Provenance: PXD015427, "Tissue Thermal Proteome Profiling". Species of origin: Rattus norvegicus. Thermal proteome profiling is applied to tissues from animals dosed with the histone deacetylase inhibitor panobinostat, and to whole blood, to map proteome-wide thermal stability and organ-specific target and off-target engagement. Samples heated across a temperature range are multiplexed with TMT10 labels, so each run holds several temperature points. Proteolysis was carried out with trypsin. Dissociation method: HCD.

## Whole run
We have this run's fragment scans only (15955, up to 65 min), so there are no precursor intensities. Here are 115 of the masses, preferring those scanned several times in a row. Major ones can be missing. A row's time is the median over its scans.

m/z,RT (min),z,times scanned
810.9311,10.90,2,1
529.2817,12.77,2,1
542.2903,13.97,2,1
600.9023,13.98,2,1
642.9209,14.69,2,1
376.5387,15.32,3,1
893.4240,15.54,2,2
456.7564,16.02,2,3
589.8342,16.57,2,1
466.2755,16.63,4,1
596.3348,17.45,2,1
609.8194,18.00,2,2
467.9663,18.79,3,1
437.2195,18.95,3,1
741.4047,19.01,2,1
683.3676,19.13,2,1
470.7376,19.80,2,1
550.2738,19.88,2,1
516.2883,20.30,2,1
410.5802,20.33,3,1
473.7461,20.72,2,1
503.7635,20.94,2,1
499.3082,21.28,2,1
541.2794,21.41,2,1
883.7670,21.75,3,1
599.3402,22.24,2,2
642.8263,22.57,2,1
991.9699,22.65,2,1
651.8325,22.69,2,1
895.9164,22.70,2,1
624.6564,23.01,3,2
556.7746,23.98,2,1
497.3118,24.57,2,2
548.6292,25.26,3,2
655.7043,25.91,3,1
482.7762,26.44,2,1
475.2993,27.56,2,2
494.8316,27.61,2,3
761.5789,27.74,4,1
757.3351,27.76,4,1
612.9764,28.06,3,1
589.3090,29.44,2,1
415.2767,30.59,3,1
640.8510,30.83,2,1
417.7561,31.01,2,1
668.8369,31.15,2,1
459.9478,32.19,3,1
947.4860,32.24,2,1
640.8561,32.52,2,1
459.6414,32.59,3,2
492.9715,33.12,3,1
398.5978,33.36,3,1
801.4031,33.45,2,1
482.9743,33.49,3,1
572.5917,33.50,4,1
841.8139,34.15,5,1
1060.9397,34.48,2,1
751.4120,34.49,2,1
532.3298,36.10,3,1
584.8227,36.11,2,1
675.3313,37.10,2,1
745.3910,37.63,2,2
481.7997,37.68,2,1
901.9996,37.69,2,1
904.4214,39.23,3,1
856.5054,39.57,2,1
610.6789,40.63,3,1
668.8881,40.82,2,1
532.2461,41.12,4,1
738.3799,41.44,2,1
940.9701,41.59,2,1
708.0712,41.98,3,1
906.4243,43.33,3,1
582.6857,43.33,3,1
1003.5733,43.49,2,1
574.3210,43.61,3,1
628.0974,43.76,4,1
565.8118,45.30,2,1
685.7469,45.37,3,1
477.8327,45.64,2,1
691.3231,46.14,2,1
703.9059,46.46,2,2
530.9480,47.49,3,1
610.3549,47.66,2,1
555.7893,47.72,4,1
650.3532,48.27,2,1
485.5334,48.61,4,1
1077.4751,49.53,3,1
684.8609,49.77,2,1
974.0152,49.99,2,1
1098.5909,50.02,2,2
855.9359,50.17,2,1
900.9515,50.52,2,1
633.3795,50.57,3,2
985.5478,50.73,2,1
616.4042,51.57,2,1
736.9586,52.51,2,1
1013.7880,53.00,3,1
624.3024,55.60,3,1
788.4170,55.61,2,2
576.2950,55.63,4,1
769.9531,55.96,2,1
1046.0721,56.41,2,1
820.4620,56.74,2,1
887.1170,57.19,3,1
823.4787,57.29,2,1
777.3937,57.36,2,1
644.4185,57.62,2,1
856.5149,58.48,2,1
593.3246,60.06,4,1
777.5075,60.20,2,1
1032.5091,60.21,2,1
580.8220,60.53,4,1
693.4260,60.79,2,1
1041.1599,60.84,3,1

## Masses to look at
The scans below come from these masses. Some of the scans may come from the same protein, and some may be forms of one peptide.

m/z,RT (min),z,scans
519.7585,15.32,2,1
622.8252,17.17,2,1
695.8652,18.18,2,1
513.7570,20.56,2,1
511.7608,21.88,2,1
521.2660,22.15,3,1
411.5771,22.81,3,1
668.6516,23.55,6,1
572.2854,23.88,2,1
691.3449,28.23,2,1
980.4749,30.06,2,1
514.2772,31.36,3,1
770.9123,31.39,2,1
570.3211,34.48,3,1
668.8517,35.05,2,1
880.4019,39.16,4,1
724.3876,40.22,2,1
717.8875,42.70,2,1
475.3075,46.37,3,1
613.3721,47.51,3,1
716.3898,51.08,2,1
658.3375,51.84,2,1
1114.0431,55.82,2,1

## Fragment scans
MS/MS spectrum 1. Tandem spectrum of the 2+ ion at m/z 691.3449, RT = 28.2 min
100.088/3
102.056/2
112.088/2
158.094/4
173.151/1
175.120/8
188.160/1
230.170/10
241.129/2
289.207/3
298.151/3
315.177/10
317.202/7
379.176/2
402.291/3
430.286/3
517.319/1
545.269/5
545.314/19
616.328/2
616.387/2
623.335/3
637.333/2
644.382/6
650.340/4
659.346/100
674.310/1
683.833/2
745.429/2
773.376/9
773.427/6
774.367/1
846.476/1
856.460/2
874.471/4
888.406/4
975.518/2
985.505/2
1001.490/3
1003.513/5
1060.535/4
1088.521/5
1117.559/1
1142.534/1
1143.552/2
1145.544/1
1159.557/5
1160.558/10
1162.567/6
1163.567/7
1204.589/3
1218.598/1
Annotated peaks: 175.120 = y1 +R | 379.176 = y3 +GM(+15.99) | 317.202 = b1 +(+229.16)-S | 430.286 = b2 +I | 545.314 = b3 +D | 644.382 = b4 +V | 773.427 = b5 +E | 874.471 = b6 +T | 1003.513 = b7 +E | 1060.535 = b8 +G | 158.094 = y1-NH3 | 315.177 = y3-CH4SO | 545.269 = y5-CH4SO | 674.310 = y6-CH4SO | 773.376 = y7-CH4SO | 888.406 = y8-CH4SO | 1001.490 = y9-CH4SO | 856.460 = b6-H2O | 985.505 = b7-H2O | 289.207 = a1 | 402.291 = a2 | 517.319 = a3 | 616.387 = a4 | 745.429 = a5 | 846.476 = a6 | 975.518 = a7 | 659.346 = p-CH4SO^2 | 102.056 = Imm-E | 112.088 = Imm-R-NH3 | 230.170 = whole tag
Ranking:
  (+229.16)-SIDVETEGM(+15.99)R (confident)
From: Rho-GAP domain-containing protein (Arhgap30, A6JFZ1)

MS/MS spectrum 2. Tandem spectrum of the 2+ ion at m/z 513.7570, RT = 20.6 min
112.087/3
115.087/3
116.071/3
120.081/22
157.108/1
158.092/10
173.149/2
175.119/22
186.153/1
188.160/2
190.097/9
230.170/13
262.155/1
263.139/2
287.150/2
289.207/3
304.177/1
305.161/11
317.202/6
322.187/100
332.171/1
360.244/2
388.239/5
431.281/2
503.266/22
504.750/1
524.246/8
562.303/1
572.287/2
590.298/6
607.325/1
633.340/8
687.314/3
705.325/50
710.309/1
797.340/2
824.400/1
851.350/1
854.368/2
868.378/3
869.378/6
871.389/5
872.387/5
Annotated peaks: 175.119 = y1 +R | 322.187 = y2 +F | 524.246 = y4 +SD | 710.309 = y6 +AD | 317.202 = b1 +(+229.16)-S | 388.239 = b2 +A | 503.266 = b3 +D | 590.298 = b4 +S | 705.325 = b5 +D | 157.108 = y1-H2O | 158.092 = y1-NH3 | 304.177 = y2-H2O | 305.161 = y2-NH3 | 572.287 = b4-H2O | 687.314 = b5-H2O | 289.207 = a1 | 360.244 = a2 | 562.303 = a4 | 504.750 = p-H2O^2 | 112.087 = Imm-R-NH3 | 120.081 = Imm-F | 230.170 = whole tag
Ranking:
  (+229.16)-SADSDFR (confident)
From: E3 SUMO-protein ligase RanBP2 (Ranbp2, A0A8I5YC36)

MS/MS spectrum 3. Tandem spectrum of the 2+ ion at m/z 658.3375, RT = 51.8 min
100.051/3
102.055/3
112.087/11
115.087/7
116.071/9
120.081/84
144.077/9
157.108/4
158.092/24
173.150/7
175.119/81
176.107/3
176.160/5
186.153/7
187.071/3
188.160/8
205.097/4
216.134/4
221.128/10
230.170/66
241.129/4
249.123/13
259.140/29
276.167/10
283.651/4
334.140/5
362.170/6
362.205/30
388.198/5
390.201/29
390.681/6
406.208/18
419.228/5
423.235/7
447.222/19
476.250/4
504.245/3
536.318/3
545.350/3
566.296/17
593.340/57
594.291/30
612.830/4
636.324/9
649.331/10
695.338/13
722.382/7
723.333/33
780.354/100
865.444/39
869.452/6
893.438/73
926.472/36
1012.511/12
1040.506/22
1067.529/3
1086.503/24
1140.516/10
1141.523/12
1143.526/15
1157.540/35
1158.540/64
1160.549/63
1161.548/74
Annotated peaks: 175.119 = y1 +R | 276.167 = y2 +T | 423.235 = y3 +F | 536.318 = y4 +L | 593.340 = y5 +G | 722.382 = y6 +E | 869.452 = y7 +F | 926.472 = y8 +G | 390.201 = b1 +(+229.16)-C(+57.02) | 447.222 = b2 +G | 594.291 = b3 +F | 723.333 = b4 +E | 780.354 = b5 +G | 893.438 = b6 +L | 1040.506 = b7 +F | 157.108 = y1-H2O | 158.092 = y1-NH3 | 259.140 = y2-NH3 | 406.208 = y3-NH3 | 362.205 = a1 | 419.228 = a2 | 566.296 = a3 | 695.338 = a4 | 865.444 = a6 | 1012.511 = a7 | 649.331 = p-H2O^2 | 187.071 = EG internal | 205.097 = GF internal | 221.128 = FT-CO internal | 249.123 = FT internal | 334.140 = GFE internal | 102.055 = Imm-E | 112.087 = Imm-R-NH3 | 120.081 = Imm-F | 230.170 = whole tag
Ranking:
  (+229.16)-C(+57.02)GFEGLFTR (confident)
From: E3 SUMO-protein ligase RanBP2 (Ranbp2, A0A8I5YC36)

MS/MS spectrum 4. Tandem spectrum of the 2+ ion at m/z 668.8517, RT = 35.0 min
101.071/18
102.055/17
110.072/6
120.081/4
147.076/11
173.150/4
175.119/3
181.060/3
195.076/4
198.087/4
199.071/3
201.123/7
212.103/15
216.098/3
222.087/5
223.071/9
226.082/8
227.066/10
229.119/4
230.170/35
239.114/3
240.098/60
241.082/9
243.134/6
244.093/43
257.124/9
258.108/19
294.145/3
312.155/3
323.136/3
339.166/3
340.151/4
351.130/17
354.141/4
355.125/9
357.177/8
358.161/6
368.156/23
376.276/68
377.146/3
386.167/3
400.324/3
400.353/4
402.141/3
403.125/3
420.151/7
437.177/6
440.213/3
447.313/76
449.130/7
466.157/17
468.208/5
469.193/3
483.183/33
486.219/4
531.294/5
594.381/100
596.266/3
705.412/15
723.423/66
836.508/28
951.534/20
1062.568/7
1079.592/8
Annotated peaks: 376.276 = y1 +K(+229.16) | 447.313 = y2 +A | 594.381 = y3 +F | 723.423 = y4 +E | 836.508 = y5 +L | 951.534 = y6 +D | 1079.592 = y7 +Q | 258.108 = b2 +EQ | 386.167 = b3 +Q | 705.412 = y4-H2O | 1062.568 = y7-NH3 | 531.294 = y7-H2O^2 | 240.098 = b2-H2O | 241.082 = b2-NH3 | 368.156 = b3-H2O | 483.183 = b4-H2O | 596.266 = b5-H2O | 102.055 = a1 | 201.123 = DL-CO internal | 216.098 = QD-CO internal | 229.119 = DL internal | 243.134 = LE internal | 244.093 = QD internal | 257.124 = QQ internal | 340.151 = DLE-H2O internal | 357.177 = QDL internal | 358.161 = DLE internal | 486.219 = QDLE internal | 101.071 = Imm-Q | 120.081 = Imm-F | 230.170 = whole tag
Ranking:
  EQQDLEFAK(+229.16) (confident)
From: 26S proteasome non-ATPase regulatory subunit 3 (Psmd3, A6HIT6)

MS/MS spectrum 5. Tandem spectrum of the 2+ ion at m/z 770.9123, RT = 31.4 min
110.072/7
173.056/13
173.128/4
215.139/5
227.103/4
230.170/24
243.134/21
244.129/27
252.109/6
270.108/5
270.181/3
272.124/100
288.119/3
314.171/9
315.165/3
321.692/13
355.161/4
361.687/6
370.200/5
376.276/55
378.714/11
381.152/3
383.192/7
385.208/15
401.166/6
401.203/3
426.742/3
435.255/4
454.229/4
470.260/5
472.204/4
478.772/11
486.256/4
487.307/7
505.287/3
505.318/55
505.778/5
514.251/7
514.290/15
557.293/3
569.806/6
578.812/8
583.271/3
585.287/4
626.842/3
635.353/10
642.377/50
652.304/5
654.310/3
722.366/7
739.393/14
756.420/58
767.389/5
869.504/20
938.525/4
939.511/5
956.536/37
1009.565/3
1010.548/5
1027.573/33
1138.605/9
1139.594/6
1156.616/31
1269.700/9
Annotated peaks: 376.276 = y1 +K(+229.16) | 505.318 = y2 +E | 642.377 = y3 +H | 756.420 = y4 +N | 869.504 = y5 +I | 956.536 = y6 +S | 478.772 = y6^2 | 1027.573 = y7 +A | 514.290 = y7^2 | 1156.616 = y8 +E | 578.812 = y8^2 | 1269.700 = y9 +I | 635.353 = y9^2 | 173.056 = b2 +DG | 272.124 = b3 +V | 385.208 = b4 +I | 514.251 = b5 +E | 585.287 = b6 +A | 487.307 = y2-H2O | 739.393 = y4-NH3 | 938.525 = y6-H2O | 939.511 = y6-NH3 | 470.260 = y6-NH3^2 | 1009.565 = y7-H2O | 1010.548 = y7-NH3 | 505.287 = y7-H2O^2 | 505.778 = y7-NH3^2 | 1138.605 = y8-H2O | 1139.594 = y8-NH3 | 569.806 = y8-H2O^2 | 626.842 = y9-NH3^2 | 654.310 = b7-H2O | 767.389 = b8-H2O | 244.129 = a3 | 486.256 = a5 | 557.293 = a6 | 215.139 = IE-CO internal | 243.134 = IE internal | 252.109 = NH internal | 270.108 = EAS-H2O internal | 270.181 = GVI internal | 288.119 = EAS internal | 314.171 = IEA internal | 315.165 = SIN internal | 381.152 = NHE internal | 401.203 = IEAS internal | 110.072 = Imm-H | 230.170 = whole tag
Ranking:
  DGVIEASINHEK(+229.16) (confident)
From: 26S proteasome non-ATPase regulatory subunit 3 (Psmd3, A6HIT6)

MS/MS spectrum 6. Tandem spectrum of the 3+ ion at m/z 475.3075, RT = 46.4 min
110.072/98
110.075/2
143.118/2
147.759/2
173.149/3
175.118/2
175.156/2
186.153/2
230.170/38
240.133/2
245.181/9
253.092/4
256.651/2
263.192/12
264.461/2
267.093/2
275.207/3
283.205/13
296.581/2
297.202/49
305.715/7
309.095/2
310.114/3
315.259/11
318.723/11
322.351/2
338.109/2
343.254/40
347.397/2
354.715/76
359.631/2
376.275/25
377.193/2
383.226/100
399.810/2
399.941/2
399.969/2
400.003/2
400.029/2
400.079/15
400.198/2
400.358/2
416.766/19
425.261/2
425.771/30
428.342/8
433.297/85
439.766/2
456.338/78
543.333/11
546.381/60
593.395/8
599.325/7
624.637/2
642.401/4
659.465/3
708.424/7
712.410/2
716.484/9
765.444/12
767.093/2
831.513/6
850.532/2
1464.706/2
Annotated peaks: 376.275 = y1 +K(+229.16) | 433.297 = y2 +G | 546.381 = y3 +L | 659.465 = y4 +I | 716.484 = y5 +G | 831.513 = y6 +D | 343.254 = b1 +(+229.16)-L | 456.338 = b2 +I | 593.395 = b3 +H | 297.202 = b3^2 | 708.424 = b4 +D | 354.715 = b4^2 | 765.444 = b5 +G | 383.226 = b5^2 | 439.766 = b6^2 +I | 315.259 = a1 | 428.342 = a2 | 253.092 = HD internal | 310.114 = HDG internal | 110.072 = Imm-H | 230.170 = whole tag
Ranking:
  (+229.16)-LIHDGILGK(+229.16) (confident)
From: Nesprin-2 (Syne2, A0A5P8DHK3)

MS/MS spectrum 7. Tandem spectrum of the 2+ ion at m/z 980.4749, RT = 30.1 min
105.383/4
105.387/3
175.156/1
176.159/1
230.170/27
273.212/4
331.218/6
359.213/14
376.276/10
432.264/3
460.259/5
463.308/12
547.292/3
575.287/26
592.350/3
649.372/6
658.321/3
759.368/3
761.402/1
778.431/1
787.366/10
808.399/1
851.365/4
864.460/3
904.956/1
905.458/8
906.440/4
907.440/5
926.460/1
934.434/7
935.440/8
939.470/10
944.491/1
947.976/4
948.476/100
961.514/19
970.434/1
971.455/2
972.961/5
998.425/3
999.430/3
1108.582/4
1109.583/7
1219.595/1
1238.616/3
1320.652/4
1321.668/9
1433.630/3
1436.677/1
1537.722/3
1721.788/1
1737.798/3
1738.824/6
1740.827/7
Annotated peaks: 376.276 = y1 +K(+229.16) | 463.308 = y2 +S | 592.350 = y3 +E | 649.372 = y4 +G | 864.460 = y6 +SQ | 961.514 = y7 +P | 1108.582 = y8 +F | 359.213 = b1 +(+229.16)-E | 460.259 = b2 +T | 575.287 = b3 +D | 851.365 = b5 +M(+15.99)E | 998.425 = b6 +F | 944.491 = y7-NH3 | 658.321 = b4-CH4SO | 787.366 = b5-CH4SO | 934.434 = b6-CH4SO | 331.218 = a1 | 432.264 = a2 | 547.292 = a3 | 970.434 = a6 | 947.976 = p-CH4SO^2 | 971.455 = p-NH3^2 | 230.170 = whole tag | 935.440 = b6-CH4SO M+1 | 948.476 = p-CH4SO^2 M+1 | 999.430 = b6 M+1 | 1109.583 = y8 M+1
Ranking:
  (+229.16)-ETDM(+15.99)EFPSQGESK(+229.16) via the M+1 peak (confident)
From: E3 SUMO-protein ligase RanBP2 (Ranbp2, A0A8I5YC36)

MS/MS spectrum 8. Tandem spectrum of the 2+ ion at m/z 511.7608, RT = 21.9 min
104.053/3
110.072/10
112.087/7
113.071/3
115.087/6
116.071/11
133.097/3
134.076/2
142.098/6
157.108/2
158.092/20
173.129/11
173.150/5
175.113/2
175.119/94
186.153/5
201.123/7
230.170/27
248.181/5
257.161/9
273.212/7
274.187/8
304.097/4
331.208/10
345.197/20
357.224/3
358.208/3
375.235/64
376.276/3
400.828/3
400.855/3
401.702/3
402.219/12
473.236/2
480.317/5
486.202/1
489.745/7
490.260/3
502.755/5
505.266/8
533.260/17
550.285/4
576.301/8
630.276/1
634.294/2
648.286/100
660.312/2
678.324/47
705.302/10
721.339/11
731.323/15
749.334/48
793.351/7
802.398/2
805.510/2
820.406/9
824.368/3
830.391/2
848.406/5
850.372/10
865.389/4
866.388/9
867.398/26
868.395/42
Annotated peaks: 175.119 = y1 +R | 274.187 = y2 +V | 375.235 = y3 +T | 490.260 = y4 +D | 678.324 = y6 +GM | 345.197 = b1 +(+229.16)-D | 402.219 = b2 +G | 533.260 = b3 +M | 648.286 = b4 +D | 749.334 = b5 +T | 848.406 = b6 +V | 157.108 = y1-H2O | 158.092 = y1-NH3 | 257.161 = y2-NH3 | 357.224 = y3-H2O | 358.208 = y3-NH3 | 473.236 = y4-NH3 | 660.312 = y6-H2O | 630.276 = b4-H2O | 731.323 = b5-H2O | 830.391 = b6-H2O | 505.266 = a3 | 721.339 = a5 | 820.406 = a6 | 502.755 = p-H2O^2 | 173.129 = TV-CO internal | 201.123 = TV internal | 304.097 = GMD internal | 104.053 = Imm-M | 112.087 = Imm-R-NH3 | 230.170 = whole tag
Ranking:
  (+229.16)-DGMDTVR (confident)
From: E3 SUMO-protein ligase RanBP2 (Ranbp2, A0A8I5YC36)

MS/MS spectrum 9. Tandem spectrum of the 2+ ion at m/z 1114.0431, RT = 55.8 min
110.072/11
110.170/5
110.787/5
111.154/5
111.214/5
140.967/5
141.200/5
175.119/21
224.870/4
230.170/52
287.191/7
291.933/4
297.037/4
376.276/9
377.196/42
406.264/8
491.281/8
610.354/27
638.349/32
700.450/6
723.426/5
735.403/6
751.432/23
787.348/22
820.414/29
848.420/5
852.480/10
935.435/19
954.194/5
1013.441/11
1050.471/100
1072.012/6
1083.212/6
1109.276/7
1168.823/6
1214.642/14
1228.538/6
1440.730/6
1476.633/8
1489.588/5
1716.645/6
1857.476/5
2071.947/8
Annotated peaks: 175.119 = y1 +R | 377.196 = y3 +AM | 787.348 = y7 | 1013.441 = y9 +PE | 1228.538 = y11 +TN | 1476.633 = y13 +TF | 287.191 = b1 +(+229.16)-G | 491.281 = b3 +FG | 638.349 = b4 +F | 751.432 = b5 +I | 852.480 = b6 +T | 1214.642 = b9 +FTN | 1440.730 = b11 +PE | 406.264 = a2 | 610.354 = a4 | 110.072 = Imm-H | 230.170 = whole tag
Ranking:
  (+229.16)-GFGFITFTNPEHASDAMR (confident)
From: RNA-binding protein 3 (Rbm3, A6KP47)

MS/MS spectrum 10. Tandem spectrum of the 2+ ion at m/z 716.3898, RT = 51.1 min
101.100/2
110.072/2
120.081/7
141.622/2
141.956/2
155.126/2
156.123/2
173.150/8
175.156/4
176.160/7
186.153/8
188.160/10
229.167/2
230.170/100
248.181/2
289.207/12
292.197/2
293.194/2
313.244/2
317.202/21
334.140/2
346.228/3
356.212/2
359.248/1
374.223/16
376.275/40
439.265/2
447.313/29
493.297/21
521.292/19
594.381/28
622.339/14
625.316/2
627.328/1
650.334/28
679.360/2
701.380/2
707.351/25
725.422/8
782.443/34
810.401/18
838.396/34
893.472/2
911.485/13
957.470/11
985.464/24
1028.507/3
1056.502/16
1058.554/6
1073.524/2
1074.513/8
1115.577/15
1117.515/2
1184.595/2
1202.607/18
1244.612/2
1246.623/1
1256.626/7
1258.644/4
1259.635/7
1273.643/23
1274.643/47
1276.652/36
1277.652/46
Annotated peaks: 376.275 = y1 +K(+229.16) | 447.313 = y2 +A | 594.381 = y3 +F | 725.422 = y4 +M | 782.443 = y5 +G | 911.485 = y6 +E | 1058.554 = y7 +F | 1115.577 = y8 +G | 317.202 = b1 +(+229.16)-S | 374.223 = b2 +G | 521.292 = b3 +F | 650.334 = b4 +E | 707.351 = b5 +G | 838.396 = b6 +M | 985.464 = b7 +F | 1056.502 = b8 +A | 359.248 = y1-NH3 | 893.472 = y6-H2O | 356.212 = b2-H2O | 289.207 = a1 | 346.228 = a2 | 493.297 = a3 | 622.339 = a4 | 679.360 = a5 | 810.401 = a6 | 957.470 = a7 | 1028.507 = a8 | 334.140 = GFE internal | 120.081 = Imm-F | 230.170 = whole tag
Ranking:
  (+229.16)-SGFEGMFAK(+229.16) (confident)
From: E3 SUMO-protein ligase RanBP2 (Ranbp2, A0A8I5YC36)

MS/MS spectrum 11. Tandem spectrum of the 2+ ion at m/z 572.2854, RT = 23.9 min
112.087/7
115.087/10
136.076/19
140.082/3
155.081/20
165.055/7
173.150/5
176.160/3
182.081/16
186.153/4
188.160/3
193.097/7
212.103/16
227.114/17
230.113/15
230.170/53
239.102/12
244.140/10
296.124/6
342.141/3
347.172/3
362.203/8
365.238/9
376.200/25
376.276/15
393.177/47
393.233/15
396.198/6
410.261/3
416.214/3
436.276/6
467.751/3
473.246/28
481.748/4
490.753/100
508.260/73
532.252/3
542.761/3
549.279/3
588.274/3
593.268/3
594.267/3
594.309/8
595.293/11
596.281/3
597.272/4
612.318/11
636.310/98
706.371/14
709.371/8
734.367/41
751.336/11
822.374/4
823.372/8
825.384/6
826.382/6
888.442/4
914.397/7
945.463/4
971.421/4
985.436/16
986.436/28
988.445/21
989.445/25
Annotated peaks: 182.081 = y1 +Y | 239.102 = y2 +G | 296.124 = y3 +G | 393.177 = y4 +P | 549.279 = y5 +R | 636.310 = y6 +S | 751.336 = y7 +D | 393.233 = b1 +(+229.16)-Y | 508.260 = b2 +D | 595.293 = b3 +S | 376.200 = b4^2 +R | 481.748 = b7^2 +PGG | 532.252 = y5-NH3 | 734.367 = b4-NH3 | 416.214 = b5-NH3^2 | 888.442 = b6-NH3 | 945.463 = b7-NH3 | 365.238 = a1 | 155.081 = PG internal | 212.103 = PGG internal | 244.140 = SR internal | 112.087 = Imm-R-NH3 | 136.076 = Imm-Y | 230.170 = whole tag
Ranking:
  (+229.16)-YDSRPGGY (confident)
From: RNA-binding protein 3 (Rbm3, A6KP47)

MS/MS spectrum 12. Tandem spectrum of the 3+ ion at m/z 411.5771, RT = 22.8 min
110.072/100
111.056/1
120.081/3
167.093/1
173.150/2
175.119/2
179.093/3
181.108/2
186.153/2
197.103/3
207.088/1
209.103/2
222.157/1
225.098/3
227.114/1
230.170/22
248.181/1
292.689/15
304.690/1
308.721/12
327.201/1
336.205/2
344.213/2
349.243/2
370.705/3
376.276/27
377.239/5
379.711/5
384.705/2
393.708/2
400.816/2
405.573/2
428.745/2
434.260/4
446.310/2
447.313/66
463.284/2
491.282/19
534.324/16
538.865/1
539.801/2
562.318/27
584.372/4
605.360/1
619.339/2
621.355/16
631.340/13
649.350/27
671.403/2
Annotated peaks: 376.276 = y1 +K(+229.16) | 447.313 = y2 +A | 584.372 = y3 +H | 292.689 = y3^2 | 671.403 = y4 +S | 336.205 = y4^2 | 428.745 = y7^2 +GGA | 377.239 = b1 +(+229.16)-F | 434.260 = b2 +G | 491.282 = b3 +G | 562.318 = b4 +A | 649.350 = b5 +S | 393.708 = b6^2 +H | 327.201 = y4-H2O^2 | 631.340 = b5-H2O | 384.705 = b6-H2O^2 | 349.243 = a1 | 463.284 = a3 | 534.324 = a4 | 621.355 = a5 | 405.573 = p-H2O^3 | 181.108 = HA-CO internal | 197.103 = SH-CO internal | 207.088 = SH-H2O internal | 209.103 = HA internal | 225.098 = SH internal | 110.072 = Imm-H | 120.081 = Imm-F | 230.170 = whole tag
Ranking:
  (+229.16)-FGGASHAK(+229.16) (confident)
From: Small ribosomal subunit protein uS12 (Rps23, P62268)

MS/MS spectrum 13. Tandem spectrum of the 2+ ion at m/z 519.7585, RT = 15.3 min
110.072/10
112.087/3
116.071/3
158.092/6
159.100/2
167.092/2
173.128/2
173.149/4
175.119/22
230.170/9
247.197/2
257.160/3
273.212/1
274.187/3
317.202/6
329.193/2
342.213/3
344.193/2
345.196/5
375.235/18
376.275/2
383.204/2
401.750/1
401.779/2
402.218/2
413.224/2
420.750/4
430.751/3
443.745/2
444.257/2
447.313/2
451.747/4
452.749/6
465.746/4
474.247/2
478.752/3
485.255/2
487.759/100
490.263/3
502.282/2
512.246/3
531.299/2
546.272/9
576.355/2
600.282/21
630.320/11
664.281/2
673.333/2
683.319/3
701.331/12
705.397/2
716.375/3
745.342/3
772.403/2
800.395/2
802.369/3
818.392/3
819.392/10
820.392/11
Relative to scan 8, the neutral mass is about 16.00 Da heavier. The peaks in common include that scan's b1, b2, y1, y2, y3 and y4. Shifted by that mass: that scan's b4 to 664.281.
Annotated peaks: 175.119 = y1 +R | 274.187 = y2 +V | 375.235 = y3 +T | 490.263 = y4 +D | 345.196 = b1 +(+229.16)-D | 402.218 = b2 +G | 664.281 = b4 +M(+15.99)D | 158.092 = y1-NH3 | 257.160 = y2-NH3 | 630.320 = y6-CH4SO | 485.255 = b3-CH4SO | 600.282 = b4-CH4SO | 701.331 = b5-CH4SO | 800.395 = b6-CH4SO | 317.202 = a1 | 487.759 = p-CH4SO^2 | 112.087 = Imm-R-NH3 | 230.170 = whole tag
Ranking:
  (+229.16)-DGM(+15.99)DTVR (confident)
From: E3 SUMO-protein ligase RanBP2 (Ranbp2, A0A8I5YC36)

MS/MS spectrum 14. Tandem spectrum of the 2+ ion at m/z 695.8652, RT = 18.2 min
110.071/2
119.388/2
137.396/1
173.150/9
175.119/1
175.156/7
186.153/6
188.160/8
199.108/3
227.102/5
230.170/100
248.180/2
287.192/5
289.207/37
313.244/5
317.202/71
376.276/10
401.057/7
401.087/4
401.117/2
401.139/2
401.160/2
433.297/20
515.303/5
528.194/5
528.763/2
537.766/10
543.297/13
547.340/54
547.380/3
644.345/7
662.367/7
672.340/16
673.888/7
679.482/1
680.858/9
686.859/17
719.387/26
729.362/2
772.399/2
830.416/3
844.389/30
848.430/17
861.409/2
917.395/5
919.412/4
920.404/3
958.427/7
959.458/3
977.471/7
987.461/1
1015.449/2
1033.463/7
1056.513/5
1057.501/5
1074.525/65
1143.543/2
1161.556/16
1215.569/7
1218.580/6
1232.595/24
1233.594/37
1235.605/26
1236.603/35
Annotated peaks: 376.276 = y1 +K(+229.16) | 433.297 = y2 +G | 547.340 = y3 +N | 662.367 = y4 +D | 719.387 = y5 +G | 848.430 = y6 +E | 977.471 = y7 +E | 1074.525 = y8 +P | 537.766 = y8^2 | 317.202 = b1 +(+229.16)-S | 543.297 = b3 +PE | 672.340 = b4 +E | 729.362 = b5 +G | 844.389 = b6 +D | 958.427 = b7 +N | 1015.449 = b8 +G | 830.416 = y6-H2O | 959.458 = y7-H2O | 1056.513 = y8-H2O | 1057.501 = y8-NH3 | 528.763 = y8-H2O^2 | 289.207 = a1 | 515.303 = a3 | 644.345 = a4 | 987.461 = a8 | 686.859 = p-H2O^2 | 199.108 = PE-CO internal | 227.102 = PE internal | 528.194 = PEEGD internal | 230.170 = whole tag
Ranking:
  (+229.16)-SPEEGDNGK(+229.16) (confident)
From: Rho-GAP domain-containing protein (Arhgap30, A6JFZ1)

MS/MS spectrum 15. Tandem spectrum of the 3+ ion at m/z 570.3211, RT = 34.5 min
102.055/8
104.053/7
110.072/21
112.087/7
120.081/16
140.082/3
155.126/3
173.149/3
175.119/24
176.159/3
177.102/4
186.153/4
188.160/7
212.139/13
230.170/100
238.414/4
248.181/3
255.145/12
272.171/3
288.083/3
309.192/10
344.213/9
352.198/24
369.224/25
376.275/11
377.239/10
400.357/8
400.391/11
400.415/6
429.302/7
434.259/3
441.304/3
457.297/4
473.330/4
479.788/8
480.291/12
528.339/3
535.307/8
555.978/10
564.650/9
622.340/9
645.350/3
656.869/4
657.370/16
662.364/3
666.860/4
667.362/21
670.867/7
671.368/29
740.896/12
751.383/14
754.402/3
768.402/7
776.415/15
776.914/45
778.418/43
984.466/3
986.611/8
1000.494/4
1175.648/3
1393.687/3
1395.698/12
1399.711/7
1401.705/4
Annotated peaks: 175.119 = y1 +R | 272.171 = y2 +P | 369.224 = y3 +P | 479.788 = y6^2 +MTK(+229.16) | 666.860 = y10^2 | 377.239 = b1 +(+229.16)-F | 434.259 = b2 +G | 535.307 = b3 +T | 622.340 = b4 +S | 751.383 = b5 +E | 670.867 = b8^2 +MTK(+229.16) | 255.145 = y2-NH3 | 352.198 = y3-NH3 | 564.650 = p-NH3^3 | 102.055 = Imm-E | 104.053 = Imm-M | 112.087 = Imm-R-NH3 | 120.081 = Imm-F | 230.170 = whole tag
Ranking:
  (+229.16)-FGTSEMTK(+229.16)PPR (confident)
From: E3 SUMO-protein ligase RanBP2 (Ranbp2, A0A8I5YC36)

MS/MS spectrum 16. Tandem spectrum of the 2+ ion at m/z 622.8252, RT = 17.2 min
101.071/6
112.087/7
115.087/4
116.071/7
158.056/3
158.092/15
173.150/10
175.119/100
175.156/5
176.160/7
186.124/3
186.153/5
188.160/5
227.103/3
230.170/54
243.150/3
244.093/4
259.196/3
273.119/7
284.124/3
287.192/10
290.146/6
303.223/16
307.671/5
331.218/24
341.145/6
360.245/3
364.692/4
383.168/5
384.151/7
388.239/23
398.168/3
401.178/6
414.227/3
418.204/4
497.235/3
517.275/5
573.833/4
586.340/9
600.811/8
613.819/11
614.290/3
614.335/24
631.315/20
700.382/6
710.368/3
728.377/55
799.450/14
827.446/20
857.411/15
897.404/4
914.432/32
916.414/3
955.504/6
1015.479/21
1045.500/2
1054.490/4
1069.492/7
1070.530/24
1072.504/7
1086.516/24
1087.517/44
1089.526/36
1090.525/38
Annotated peaks: 175.119 = y1 +R | 290.146 = y2 +D | 418.204 = y3 +Q | 517.275 = y4 +V | 631.315 = y5 +N | 857.411 = y7 +PE | 914.432 = y8 +G | 331.218 = b1 +(+229.16)-T | 388.239 = b2 +G | 614.335 = b4 +PE | 728.377 = b5 +N | 827.446 = b6 +V | 955.504 = b7 +Q | 1070.530 = b8 +D | 158.092 = y1-NH3 | 273.119 = y2-NH3 | 401.178 = y3-NH3 | 614.290 = y5-NH3 | 897.404 = y8-NH3 | 710.368 = b5-H2O | 303.223 = a1 | 360.245 = a2 | 586.340 = a4 | 700.382 = a5 | 799.450 = a6 | 613.819 = p-H2O^2 | 227.103 = PE internal | 244.093 = EN internal | 284.124 = GPE internal | 341.145 = PEN internal | 398.168 = GPEN internal | 101.071 = Imm-Q | 112.087 = Imm-R-NH3 | 230.170 = whole tag
Ranking:
  (+229.16)-TGPENVQDR (confident)
From: E3 SUMO-protein ligase RanBP2 (Ranbp2, A0A8I5YC36)

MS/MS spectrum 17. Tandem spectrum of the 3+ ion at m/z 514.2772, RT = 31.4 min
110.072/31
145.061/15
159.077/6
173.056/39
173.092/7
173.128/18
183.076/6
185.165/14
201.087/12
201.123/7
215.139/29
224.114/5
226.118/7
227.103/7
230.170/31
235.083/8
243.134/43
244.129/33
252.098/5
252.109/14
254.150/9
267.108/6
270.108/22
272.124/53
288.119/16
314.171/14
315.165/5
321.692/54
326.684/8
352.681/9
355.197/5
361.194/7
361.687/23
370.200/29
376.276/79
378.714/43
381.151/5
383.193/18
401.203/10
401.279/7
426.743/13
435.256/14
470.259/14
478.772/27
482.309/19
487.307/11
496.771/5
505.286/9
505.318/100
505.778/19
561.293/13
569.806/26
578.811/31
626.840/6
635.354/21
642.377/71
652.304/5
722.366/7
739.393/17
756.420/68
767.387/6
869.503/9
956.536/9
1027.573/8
The same neutral mass as scan 5, in a different charge state and at about the same time. Recurring here: scan 5's y3, y4, y5, y6, y6^2, y7, y8^2 and y9^2.
Annotated peaks: 376.276 = y1 +K(+229.16) | 505.318 = y2 +E | 642.377 = y3 +H | 321.692 = y3^2 | 756.420 = y4 +N | 378.714 = y4^2 | 869.503 = y5 +I | 435.256 = y5^2 | 956.536 = y6 +S | 478.772 = y6^2 | 1027.573 = y7 +A | 578.811 = y8^2 +E | 635.354 = y9^2 +I | 173.056 = b2 +DG | 272.124 = b3 +V | 487.307 = y2-H2O | 739.393 = y4-NH3 | 370.200 = y4-NH3^2 | 426.743 = y5-NH3^2 | 470.259 = y6-NH3^2 | 505.286 = y7-H2O^2 | 505.778 = y7-NH3^2 | 569.806 = y8-H2O^2 | 626.840 = y9-NH3^2 | 767.387 = b8-H2O | 145.061 = a2 | 244.129 = a3 | 159.077 = AS internal | 173.092 = EA-CO internal | 173.128 = SI-CO internal | 183.076 = EA-H2O internal | 201.087 = EA internal | 201.123 = SI internal | 215.139 = IE-CO internal | 224.114 = NH-CO internal | 243.134 = IE internal | 252.109 = NH internal | 267.108 = HE internal | 270.108 = EAS-H2O internal | 288.119 = EAS internal | 314.171 = IEA internal | 315.165 = SIN internal | 381.151 = NHE internal | 401.203 = IEAS internal | 110.072 = Imm-H | 230.170 = whole tag
Ranking:
  DGVIEASINHEK(+229.16) (confident)
From: 26S proteasome non-ATPase regulatory subunit 3 (Psmd3, A6HIT6)

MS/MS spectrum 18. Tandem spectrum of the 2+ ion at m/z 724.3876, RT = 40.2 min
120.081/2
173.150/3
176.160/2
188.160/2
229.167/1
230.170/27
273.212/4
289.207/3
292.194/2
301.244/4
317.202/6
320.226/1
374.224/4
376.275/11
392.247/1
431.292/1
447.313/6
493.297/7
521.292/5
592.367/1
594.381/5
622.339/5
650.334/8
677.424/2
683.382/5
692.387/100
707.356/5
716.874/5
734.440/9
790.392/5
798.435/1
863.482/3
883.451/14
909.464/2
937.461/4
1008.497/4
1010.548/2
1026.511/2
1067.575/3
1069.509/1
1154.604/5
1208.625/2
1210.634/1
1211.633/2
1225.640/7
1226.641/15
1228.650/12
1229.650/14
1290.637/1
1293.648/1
Relative to scan 10, this peptide measures about 16.00 Da heavier. The peaks in common include scan 10's b1, b2, b3, b4, b5, y1, y2 and y3. Shifted by that mass: scan 10's y5 to 798.435.
Annotated peaks: 376.275 = y1 +K(+229.16) | 447.313 = y2 +A | 594.381 = y3 +F | 798.435 = y5 +GM(+15.99) | 317.202 = b1 +(+229.16)-S | 374.224 = b2 +G | 521.292 = b3 +F | 650.334 = b4 +E | 707.356 = b5 +G | 734.440 = y5-CH4SO | 863.482 = y6-CH4SO | 909.464 = y6-H2O | 1010.548 = y7-CH4SO | 1067.575 = y8-CH4SO | 790.392 = b6-CH4SO | 937.461 = b7-CH4SO | 1008.497 = b8-CH4SO | 289.207 = a1 | 493.297 = a3 | 622.339 = a4 | 692.387 = p-CH4SO^2 | 120.081 = Imm-F | 230.170 = whole tag
Ranking:
  (+229.16)-SGFEGM(+15.99)FAK(+229.16) (confident)
From: E3 SUMO-protein ligase RanBP2 (Ranbp2, A0A8I5YC36)

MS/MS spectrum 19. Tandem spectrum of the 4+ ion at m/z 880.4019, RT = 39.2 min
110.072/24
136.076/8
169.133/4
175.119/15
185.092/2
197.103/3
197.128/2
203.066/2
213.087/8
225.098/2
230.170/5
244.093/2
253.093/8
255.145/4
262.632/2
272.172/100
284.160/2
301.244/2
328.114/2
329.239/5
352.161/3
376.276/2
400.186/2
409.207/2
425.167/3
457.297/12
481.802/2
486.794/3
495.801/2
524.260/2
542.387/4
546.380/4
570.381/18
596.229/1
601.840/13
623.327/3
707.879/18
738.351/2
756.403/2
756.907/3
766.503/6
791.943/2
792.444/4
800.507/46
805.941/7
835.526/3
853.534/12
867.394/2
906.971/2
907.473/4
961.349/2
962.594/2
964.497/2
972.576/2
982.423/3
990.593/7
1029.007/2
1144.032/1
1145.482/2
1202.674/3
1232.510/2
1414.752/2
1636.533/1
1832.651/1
Annotated peaks: 175.119 = y1 +R | 272.172 = y2 +P | 524.260 = y4 +HD | 262.632 = y4^2 | 623.327 = y5 +V | 738.351 = y6 +D | 867.394 = y7 +E | 982.423 = y8 +D | 1145.482 = y9 +Y | 1232.510 = y10 +S | 329.239 = b1 +(+229.16)-V | 457.297 = b2 +Q | 570.381 = b3 +I | 766.503 = b5 +PV | 853.534 = b6 +S | 990.593 = b7 +H | 495.801 = b7^2 | 1202.674 = b9 +PD | 601.840 = b9^2 | 1414.752 = b11 +PD | 707.879 = b11^2 | 756.403 = b12^2 +P | 805.941 = b13^2 +V | 906.971 = b15^2 +SD | 255.145 = y2-NH3 | 835.526 = b6-H2O | 972.576 = b7-H2O | 486.794 = b7-H2O^2 | 301.244 = a1 | 542.387 = a3 | 962.594 = a7 | 169.133 = PV-CO internal | 185.092 = PD-CO internal | 197.103 = SH-CO internal | 197.128 = PV internal | 203.066 = SD internal | 213.087 = PD internal | 225.098 = SH internal | 244.093 = NE internal | 253.093 = HD internal | 284.160 = PVS internal | 328.114 = DPD internal | 352.161 = DVH internal | 409.207 = PDPV internal | 425.167 = PDPD internal | 110.072 = Imm-H | 136.076 = Imm-Y | 230.170 = whole tag | 756.907 = b12^2 M+1 | 907.473 = b15^2 M+1
Ranking:
  (+229.16)-VQIPVSHPDPDPVSDNEDDSYDEDVHDPR via the M+1 peak (tentative)
  (+229.16)-VQIPVSHPDPDPVSDN(+0.98)EDDSYDEDVHDPR (doubtful)
From: Tight junction protein ZO-1 (Tjp1, A0A0G2K2P5)

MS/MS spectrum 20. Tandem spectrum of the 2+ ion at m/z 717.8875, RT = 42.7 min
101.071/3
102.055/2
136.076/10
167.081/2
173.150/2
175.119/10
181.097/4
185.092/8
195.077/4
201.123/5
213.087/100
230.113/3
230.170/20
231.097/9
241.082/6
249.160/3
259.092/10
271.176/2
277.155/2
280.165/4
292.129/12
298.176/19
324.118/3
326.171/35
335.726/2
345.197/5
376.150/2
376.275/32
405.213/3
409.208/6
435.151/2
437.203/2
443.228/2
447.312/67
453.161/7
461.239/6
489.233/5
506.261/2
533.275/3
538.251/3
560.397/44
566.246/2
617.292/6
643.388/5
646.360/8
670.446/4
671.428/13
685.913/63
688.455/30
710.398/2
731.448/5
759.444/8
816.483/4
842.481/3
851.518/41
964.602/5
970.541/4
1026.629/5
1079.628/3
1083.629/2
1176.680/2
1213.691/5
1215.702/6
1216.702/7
Annotated peaks: 376.275 = y1 +K(+229.16) | 447.312 = y2 +A | 560.397 = y3 +I | 688.455 = y4 +Q | 851.518 = y5 +Y | 964.602 = y6 +I | 1079.628 = y7 +D | 1176.680 = y8 +P | 259.092 = b2 +EE | 670.446 = y4-H2O | 671.428 = y4-NH3 | 241.082 = b2-H2O | 453.161 = b4-H2O | 566.246 = b5-H2O | 102.055 = a1 | 231.097 = a2 | 185.092 = PD-CO internal | 213.087 = PD internal | 249.160 = IY-CO internal | 277.155 = IY internal | 292.129 = YQ internal | 326.171 = PDI internal | 405.213 = IYQ internal | 489.233 = PDIY internal | 617.292 = PDIYQ internal | 101.071 = Imm-Q | 136.076 = Imm-Y | 230.170 = whole tag
Ranking:
  EEPDIYQIAK(+229.16) (confident)
From: Tight junction protein ZO-1 (Tjp1, A0A0G2K2P5)

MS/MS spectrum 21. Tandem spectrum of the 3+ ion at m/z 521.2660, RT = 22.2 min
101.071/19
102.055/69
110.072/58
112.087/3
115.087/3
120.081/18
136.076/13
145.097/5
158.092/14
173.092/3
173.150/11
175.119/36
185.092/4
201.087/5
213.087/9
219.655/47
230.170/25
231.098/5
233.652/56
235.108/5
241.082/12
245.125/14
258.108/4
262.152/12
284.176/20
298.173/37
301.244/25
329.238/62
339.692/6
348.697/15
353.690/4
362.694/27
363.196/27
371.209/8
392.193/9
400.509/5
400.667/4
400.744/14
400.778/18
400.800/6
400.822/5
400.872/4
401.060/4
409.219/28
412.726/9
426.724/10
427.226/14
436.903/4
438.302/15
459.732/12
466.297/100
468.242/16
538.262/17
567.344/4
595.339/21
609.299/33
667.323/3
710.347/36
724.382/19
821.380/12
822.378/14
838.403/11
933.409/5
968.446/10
Annotated peaks: 175.119 = y1 +R | 262.152 = y2 +S | 409.219 = y3 +F | 538.262 = y4 +E | 609.299 = y5 +A | 710.347 = y6 +T | 838.403 = y7 +Q | 329.238 = b1 +(+229.16)-V | 466.297 = b2 +H | 233.652 = b2^2 | 595.339 = b3 +E | 298.173 = b3^2 | 724.382 = b4 +E | 362.694 = b4^2 | 426.724 = b5^2 +Q | 158.092 = y1-NH3 | 245.125 = y2-NH3 | 392.193 = y3-NH3 | 821.380 = y7-NH3 | 353.690 = b4-H2O^2 | 468.242 = b6-H2O^2 | 301.244 = a1 | 438.302 = a2 | 567.344 = a3 | 145.097 = TA-CO internal | 173.092 = TA internal | 201.087 = AE internal | 235.108 = FS internal | 258.108 = EQ internal | 101.071 = Imm-Q | 102.055 = Imm-E | 110.072 = Imm-H | 112.087 = Imm-R-NH3 | 120.081 = Imm-F | 230.170 = whole tag
Ranking:
  (+229.16)-VHEEQTAEFSR (confident)
From: Nesprin-2 (Syne2, A0A5P8DHK3)

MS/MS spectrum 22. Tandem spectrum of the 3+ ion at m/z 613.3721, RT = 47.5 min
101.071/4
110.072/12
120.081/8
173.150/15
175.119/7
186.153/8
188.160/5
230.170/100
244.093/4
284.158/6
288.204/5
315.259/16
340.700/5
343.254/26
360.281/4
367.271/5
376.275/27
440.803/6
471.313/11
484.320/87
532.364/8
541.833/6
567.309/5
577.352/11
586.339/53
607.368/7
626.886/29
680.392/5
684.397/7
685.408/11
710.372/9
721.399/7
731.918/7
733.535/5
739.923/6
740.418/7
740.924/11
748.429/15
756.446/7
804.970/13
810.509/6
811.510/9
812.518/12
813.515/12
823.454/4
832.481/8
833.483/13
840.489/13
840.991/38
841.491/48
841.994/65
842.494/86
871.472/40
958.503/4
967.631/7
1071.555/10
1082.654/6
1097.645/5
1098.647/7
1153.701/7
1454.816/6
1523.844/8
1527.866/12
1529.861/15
Annotated peaks: 376.275 = y1 +K(+229.16) | 733.535 = y2 +K(+229.16) | 367.271 = y2^2 | 440.803 = y3^2 +F | 967.631 = y4 +S | 484.320 = y4^2 | 1082.654 = y5 +D | 541.833 = y5^2 | 1153.701 = y6 +A | 577.352 = y6^2 | 626.886 = y7^2 +V | 684.397 = y8^2 +D | 748.429 = y9^2 +Q | 343.254 = b1 +(+229.16)-L | 471.313 = b2 +Q | 586.339 = b3 +D | 685.408 = b4 +V | 756.446 = b5 +A | 871.472 = b6 +D | 958.503 = b7 +S | 731.918 = b9^2 +FK(+229.16) | 739.923 = y9-NH3^2 | 315.259 = a1 | 607.368 = p-H2O^3 | 244.093 = QD internal | 101.071 = Imm-Q | 120.081 = Imm-F | 230.170 = whole tag | 740.418 = y9-NH3^2 M+1 | 740.924 = y9-NH3^2 M+2
Ranking:
  (+229.16)-LQDVADSFK(+229.16)K(+229.16) (confident)
From: E3 SUMO-protein ligase RanBP2 (Ranbp2, A0A8I5YC36)

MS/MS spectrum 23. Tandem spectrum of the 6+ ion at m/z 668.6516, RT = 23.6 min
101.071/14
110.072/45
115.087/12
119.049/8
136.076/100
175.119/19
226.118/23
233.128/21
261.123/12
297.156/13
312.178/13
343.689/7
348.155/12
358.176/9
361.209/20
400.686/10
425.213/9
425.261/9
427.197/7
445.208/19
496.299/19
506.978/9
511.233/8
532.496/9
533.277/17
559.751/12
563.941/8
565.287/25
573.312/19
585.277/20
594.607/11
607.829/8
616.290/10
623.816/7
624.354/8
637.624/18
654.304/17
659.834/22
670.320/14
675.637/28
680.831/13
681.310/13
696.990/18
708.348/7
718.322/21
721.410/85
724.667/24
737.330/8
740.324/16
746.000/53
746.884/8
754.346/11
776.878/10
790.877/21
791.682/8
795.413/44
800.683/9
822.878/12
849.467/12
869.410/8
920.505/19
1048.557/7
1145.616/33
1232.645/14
Annotated peaks: 175.119 = y1 +R | 312.178 = y2 +H | 425.261 = y3 +I | 496.299 = y4 +A | 624.354 = y5 +Q | 721.410 = y6 +P | 361.209 = y6^2 | 849.467 = y7 +Q | 920.505 = y8 +A | 1048.557 = y9 +Q | 1145.616 = y10 +P | 573.312 = y10^2 | 1232.645 = y11 +S | 746.884 = y13^2 +PY | 795.413 = y14^2 +P | 533.277 = b3 +(+229.16)-SSE | 565.287 = b8^2 | 680.831 = b11^2 +SSG | 754.346 = b12^2 +M(+15.99) | 822.878 = b13^2 +H | 594.607 = b14^3 +H | 637.624 = b15^3 +E | 675.637 = b16^3 +N | 718.322 = b17^3 +Q | 226.118 = PQ internal | 233.128 = YP-CO internal | 261.123 = YP internal | 297.156 = PQA internal | 348.155 = PYS internal | 358.176 = YPP internal | 425.213 = PQAQ internal | 445.208 = PPYS internal | 670.320 = PPYSPQ internal | 101.071 = Imm-Q | 110.072 = Imm-H | 136.076 = Imm-Y
Ranking:
  (+229.16)-SSEPVREDSSGM(+15.99)HHENQTYPPYSPQAQPQAIHR via the M+1 peak (fairly confident)
  (+229.16)-SSEPVREDSSGM(+15.99)HHEN(+0.98)QTYPPYSPQAQPQAIHR (doubtful)
From: Tight junction protein ZO-1 (Tjp1, A0A0G2K2P5)

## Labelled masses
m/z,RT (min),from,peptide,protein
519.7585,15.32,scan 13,(+229.16)-DGM(+15.99)DTVR,Ranbp2
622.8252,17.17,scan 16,(+229.16)-TGPENVQDR,Ranbp2
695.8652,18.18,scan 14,(+229.16)-SPEEGDNGK(+229.16),Arhgap30
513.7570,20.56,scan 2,(+229.16)-SADSDFR,Ranbp2
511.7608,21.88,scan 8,(+229.16)-DGMDTVR,Ranbp2
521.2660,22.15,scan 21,(+229.16)-VHEEQTAEFSR,Syne2
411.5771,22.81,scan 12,(+229.16)-FGGASHAK(+229.16),Rps23
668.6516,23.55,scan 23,(+229.16)-SSEPVREDSSGM(+15.99)HHENQTYPPYSPQAQPQAIHR via the M+1 peak,Tjp1
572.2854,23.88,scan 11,(+229.16)-YDSRPGGY,Rbm3
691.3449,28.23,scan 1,(+229.16)-SIDVETEGM(+15.99)R,Arhgap30
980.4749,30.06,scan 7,(+229.16)-ETDM(+15.99)EFPSQGESK(+229.16) via the M+1 peak,Ranbp2
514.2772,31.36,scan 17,DGVIEASINHEK(+229.16),Psmd3
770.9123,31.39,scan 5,DGVIEASINHEK(+229.16),Psmd3
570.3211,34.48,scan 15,(+229.16)-FGTSEMTK(+229.16)PPR,Ranbp2
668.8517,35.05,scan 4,EQQDLEFAK(+229.16),Psmd3
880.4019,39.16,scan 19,(+229.16)-VQIPVSHPDPDPVSDNEDDSYDEDVHDPR via the M+1 peak (uncertain),Tjp1
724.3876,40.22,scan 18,(+229.16)-SGFEGM(+15.99)FAK(+229.16),Ranbp2
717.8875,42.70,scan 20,EEPDIYQIAK(+229.16),Tjp1
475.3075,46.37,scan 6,(+229.16)-LIHDGILGK(+229.16),Syne2
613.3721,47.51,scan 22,(+229.16)-LQDVADSFK(+229.16)K(+229.16),Ranbp2
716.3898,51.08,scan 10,(+229.16)-SGFEGMFAK(+229.16),Ranbp2
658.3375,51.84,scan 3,(+229.16)-C(+57.02)GFEGLFTR,Ranbp2
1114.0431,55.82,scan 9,(+229.16)-GFGFITFTNPEHASDAMR,Rbm3

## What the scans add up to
- Scans 1 and 14: 2 peptides of Rho-GAP domain-containing protein (Arhgap30, A6JFZ1). These scans cover residues 829-837 and 847-856 of its 1104 residues.
- Scans 2, 3, 7, 8, 10, 13, 15, 16, 18 and 22: 8 peptides of E3 SUMO-protein ligase RanBP2 (Ranbp2, A0A8I5YC36). These scans cover residues 1394-1402, 1461-1467, 1576-1595, 1646-1654, 2300-2309, 2719-2731 and 3084-3090 of its 3114 residues.
- Scans 4, 5 and 17: 2 peptides of 26S proteasome non-ATPase regulatory subunit 3 (Psmd3, A6HIT6). These scans cover residues 440-451 and 511-519 of its 530 residues.
- Scans 6 and 21: 2 peptides of Nesprin-2 (Syne2, A0A5P8DHK3). These scans cover residues 1693-1703 and 2773-2781 of its 6876 residues.
- Scans 9 and 11: 2 peptides of RNA-binding protein 3 (Rbm3, A6KP47). These scans cover residues 48-65 and 117-124 of its 156 residues.
- Scans 19, 20 and 23: 3 peptides of Tight junction protein ZO-1 (Tjp1, A0A0G2K2P5). These scans cover residues 112-140, 664-673 and 877-909 of its 1765 residues.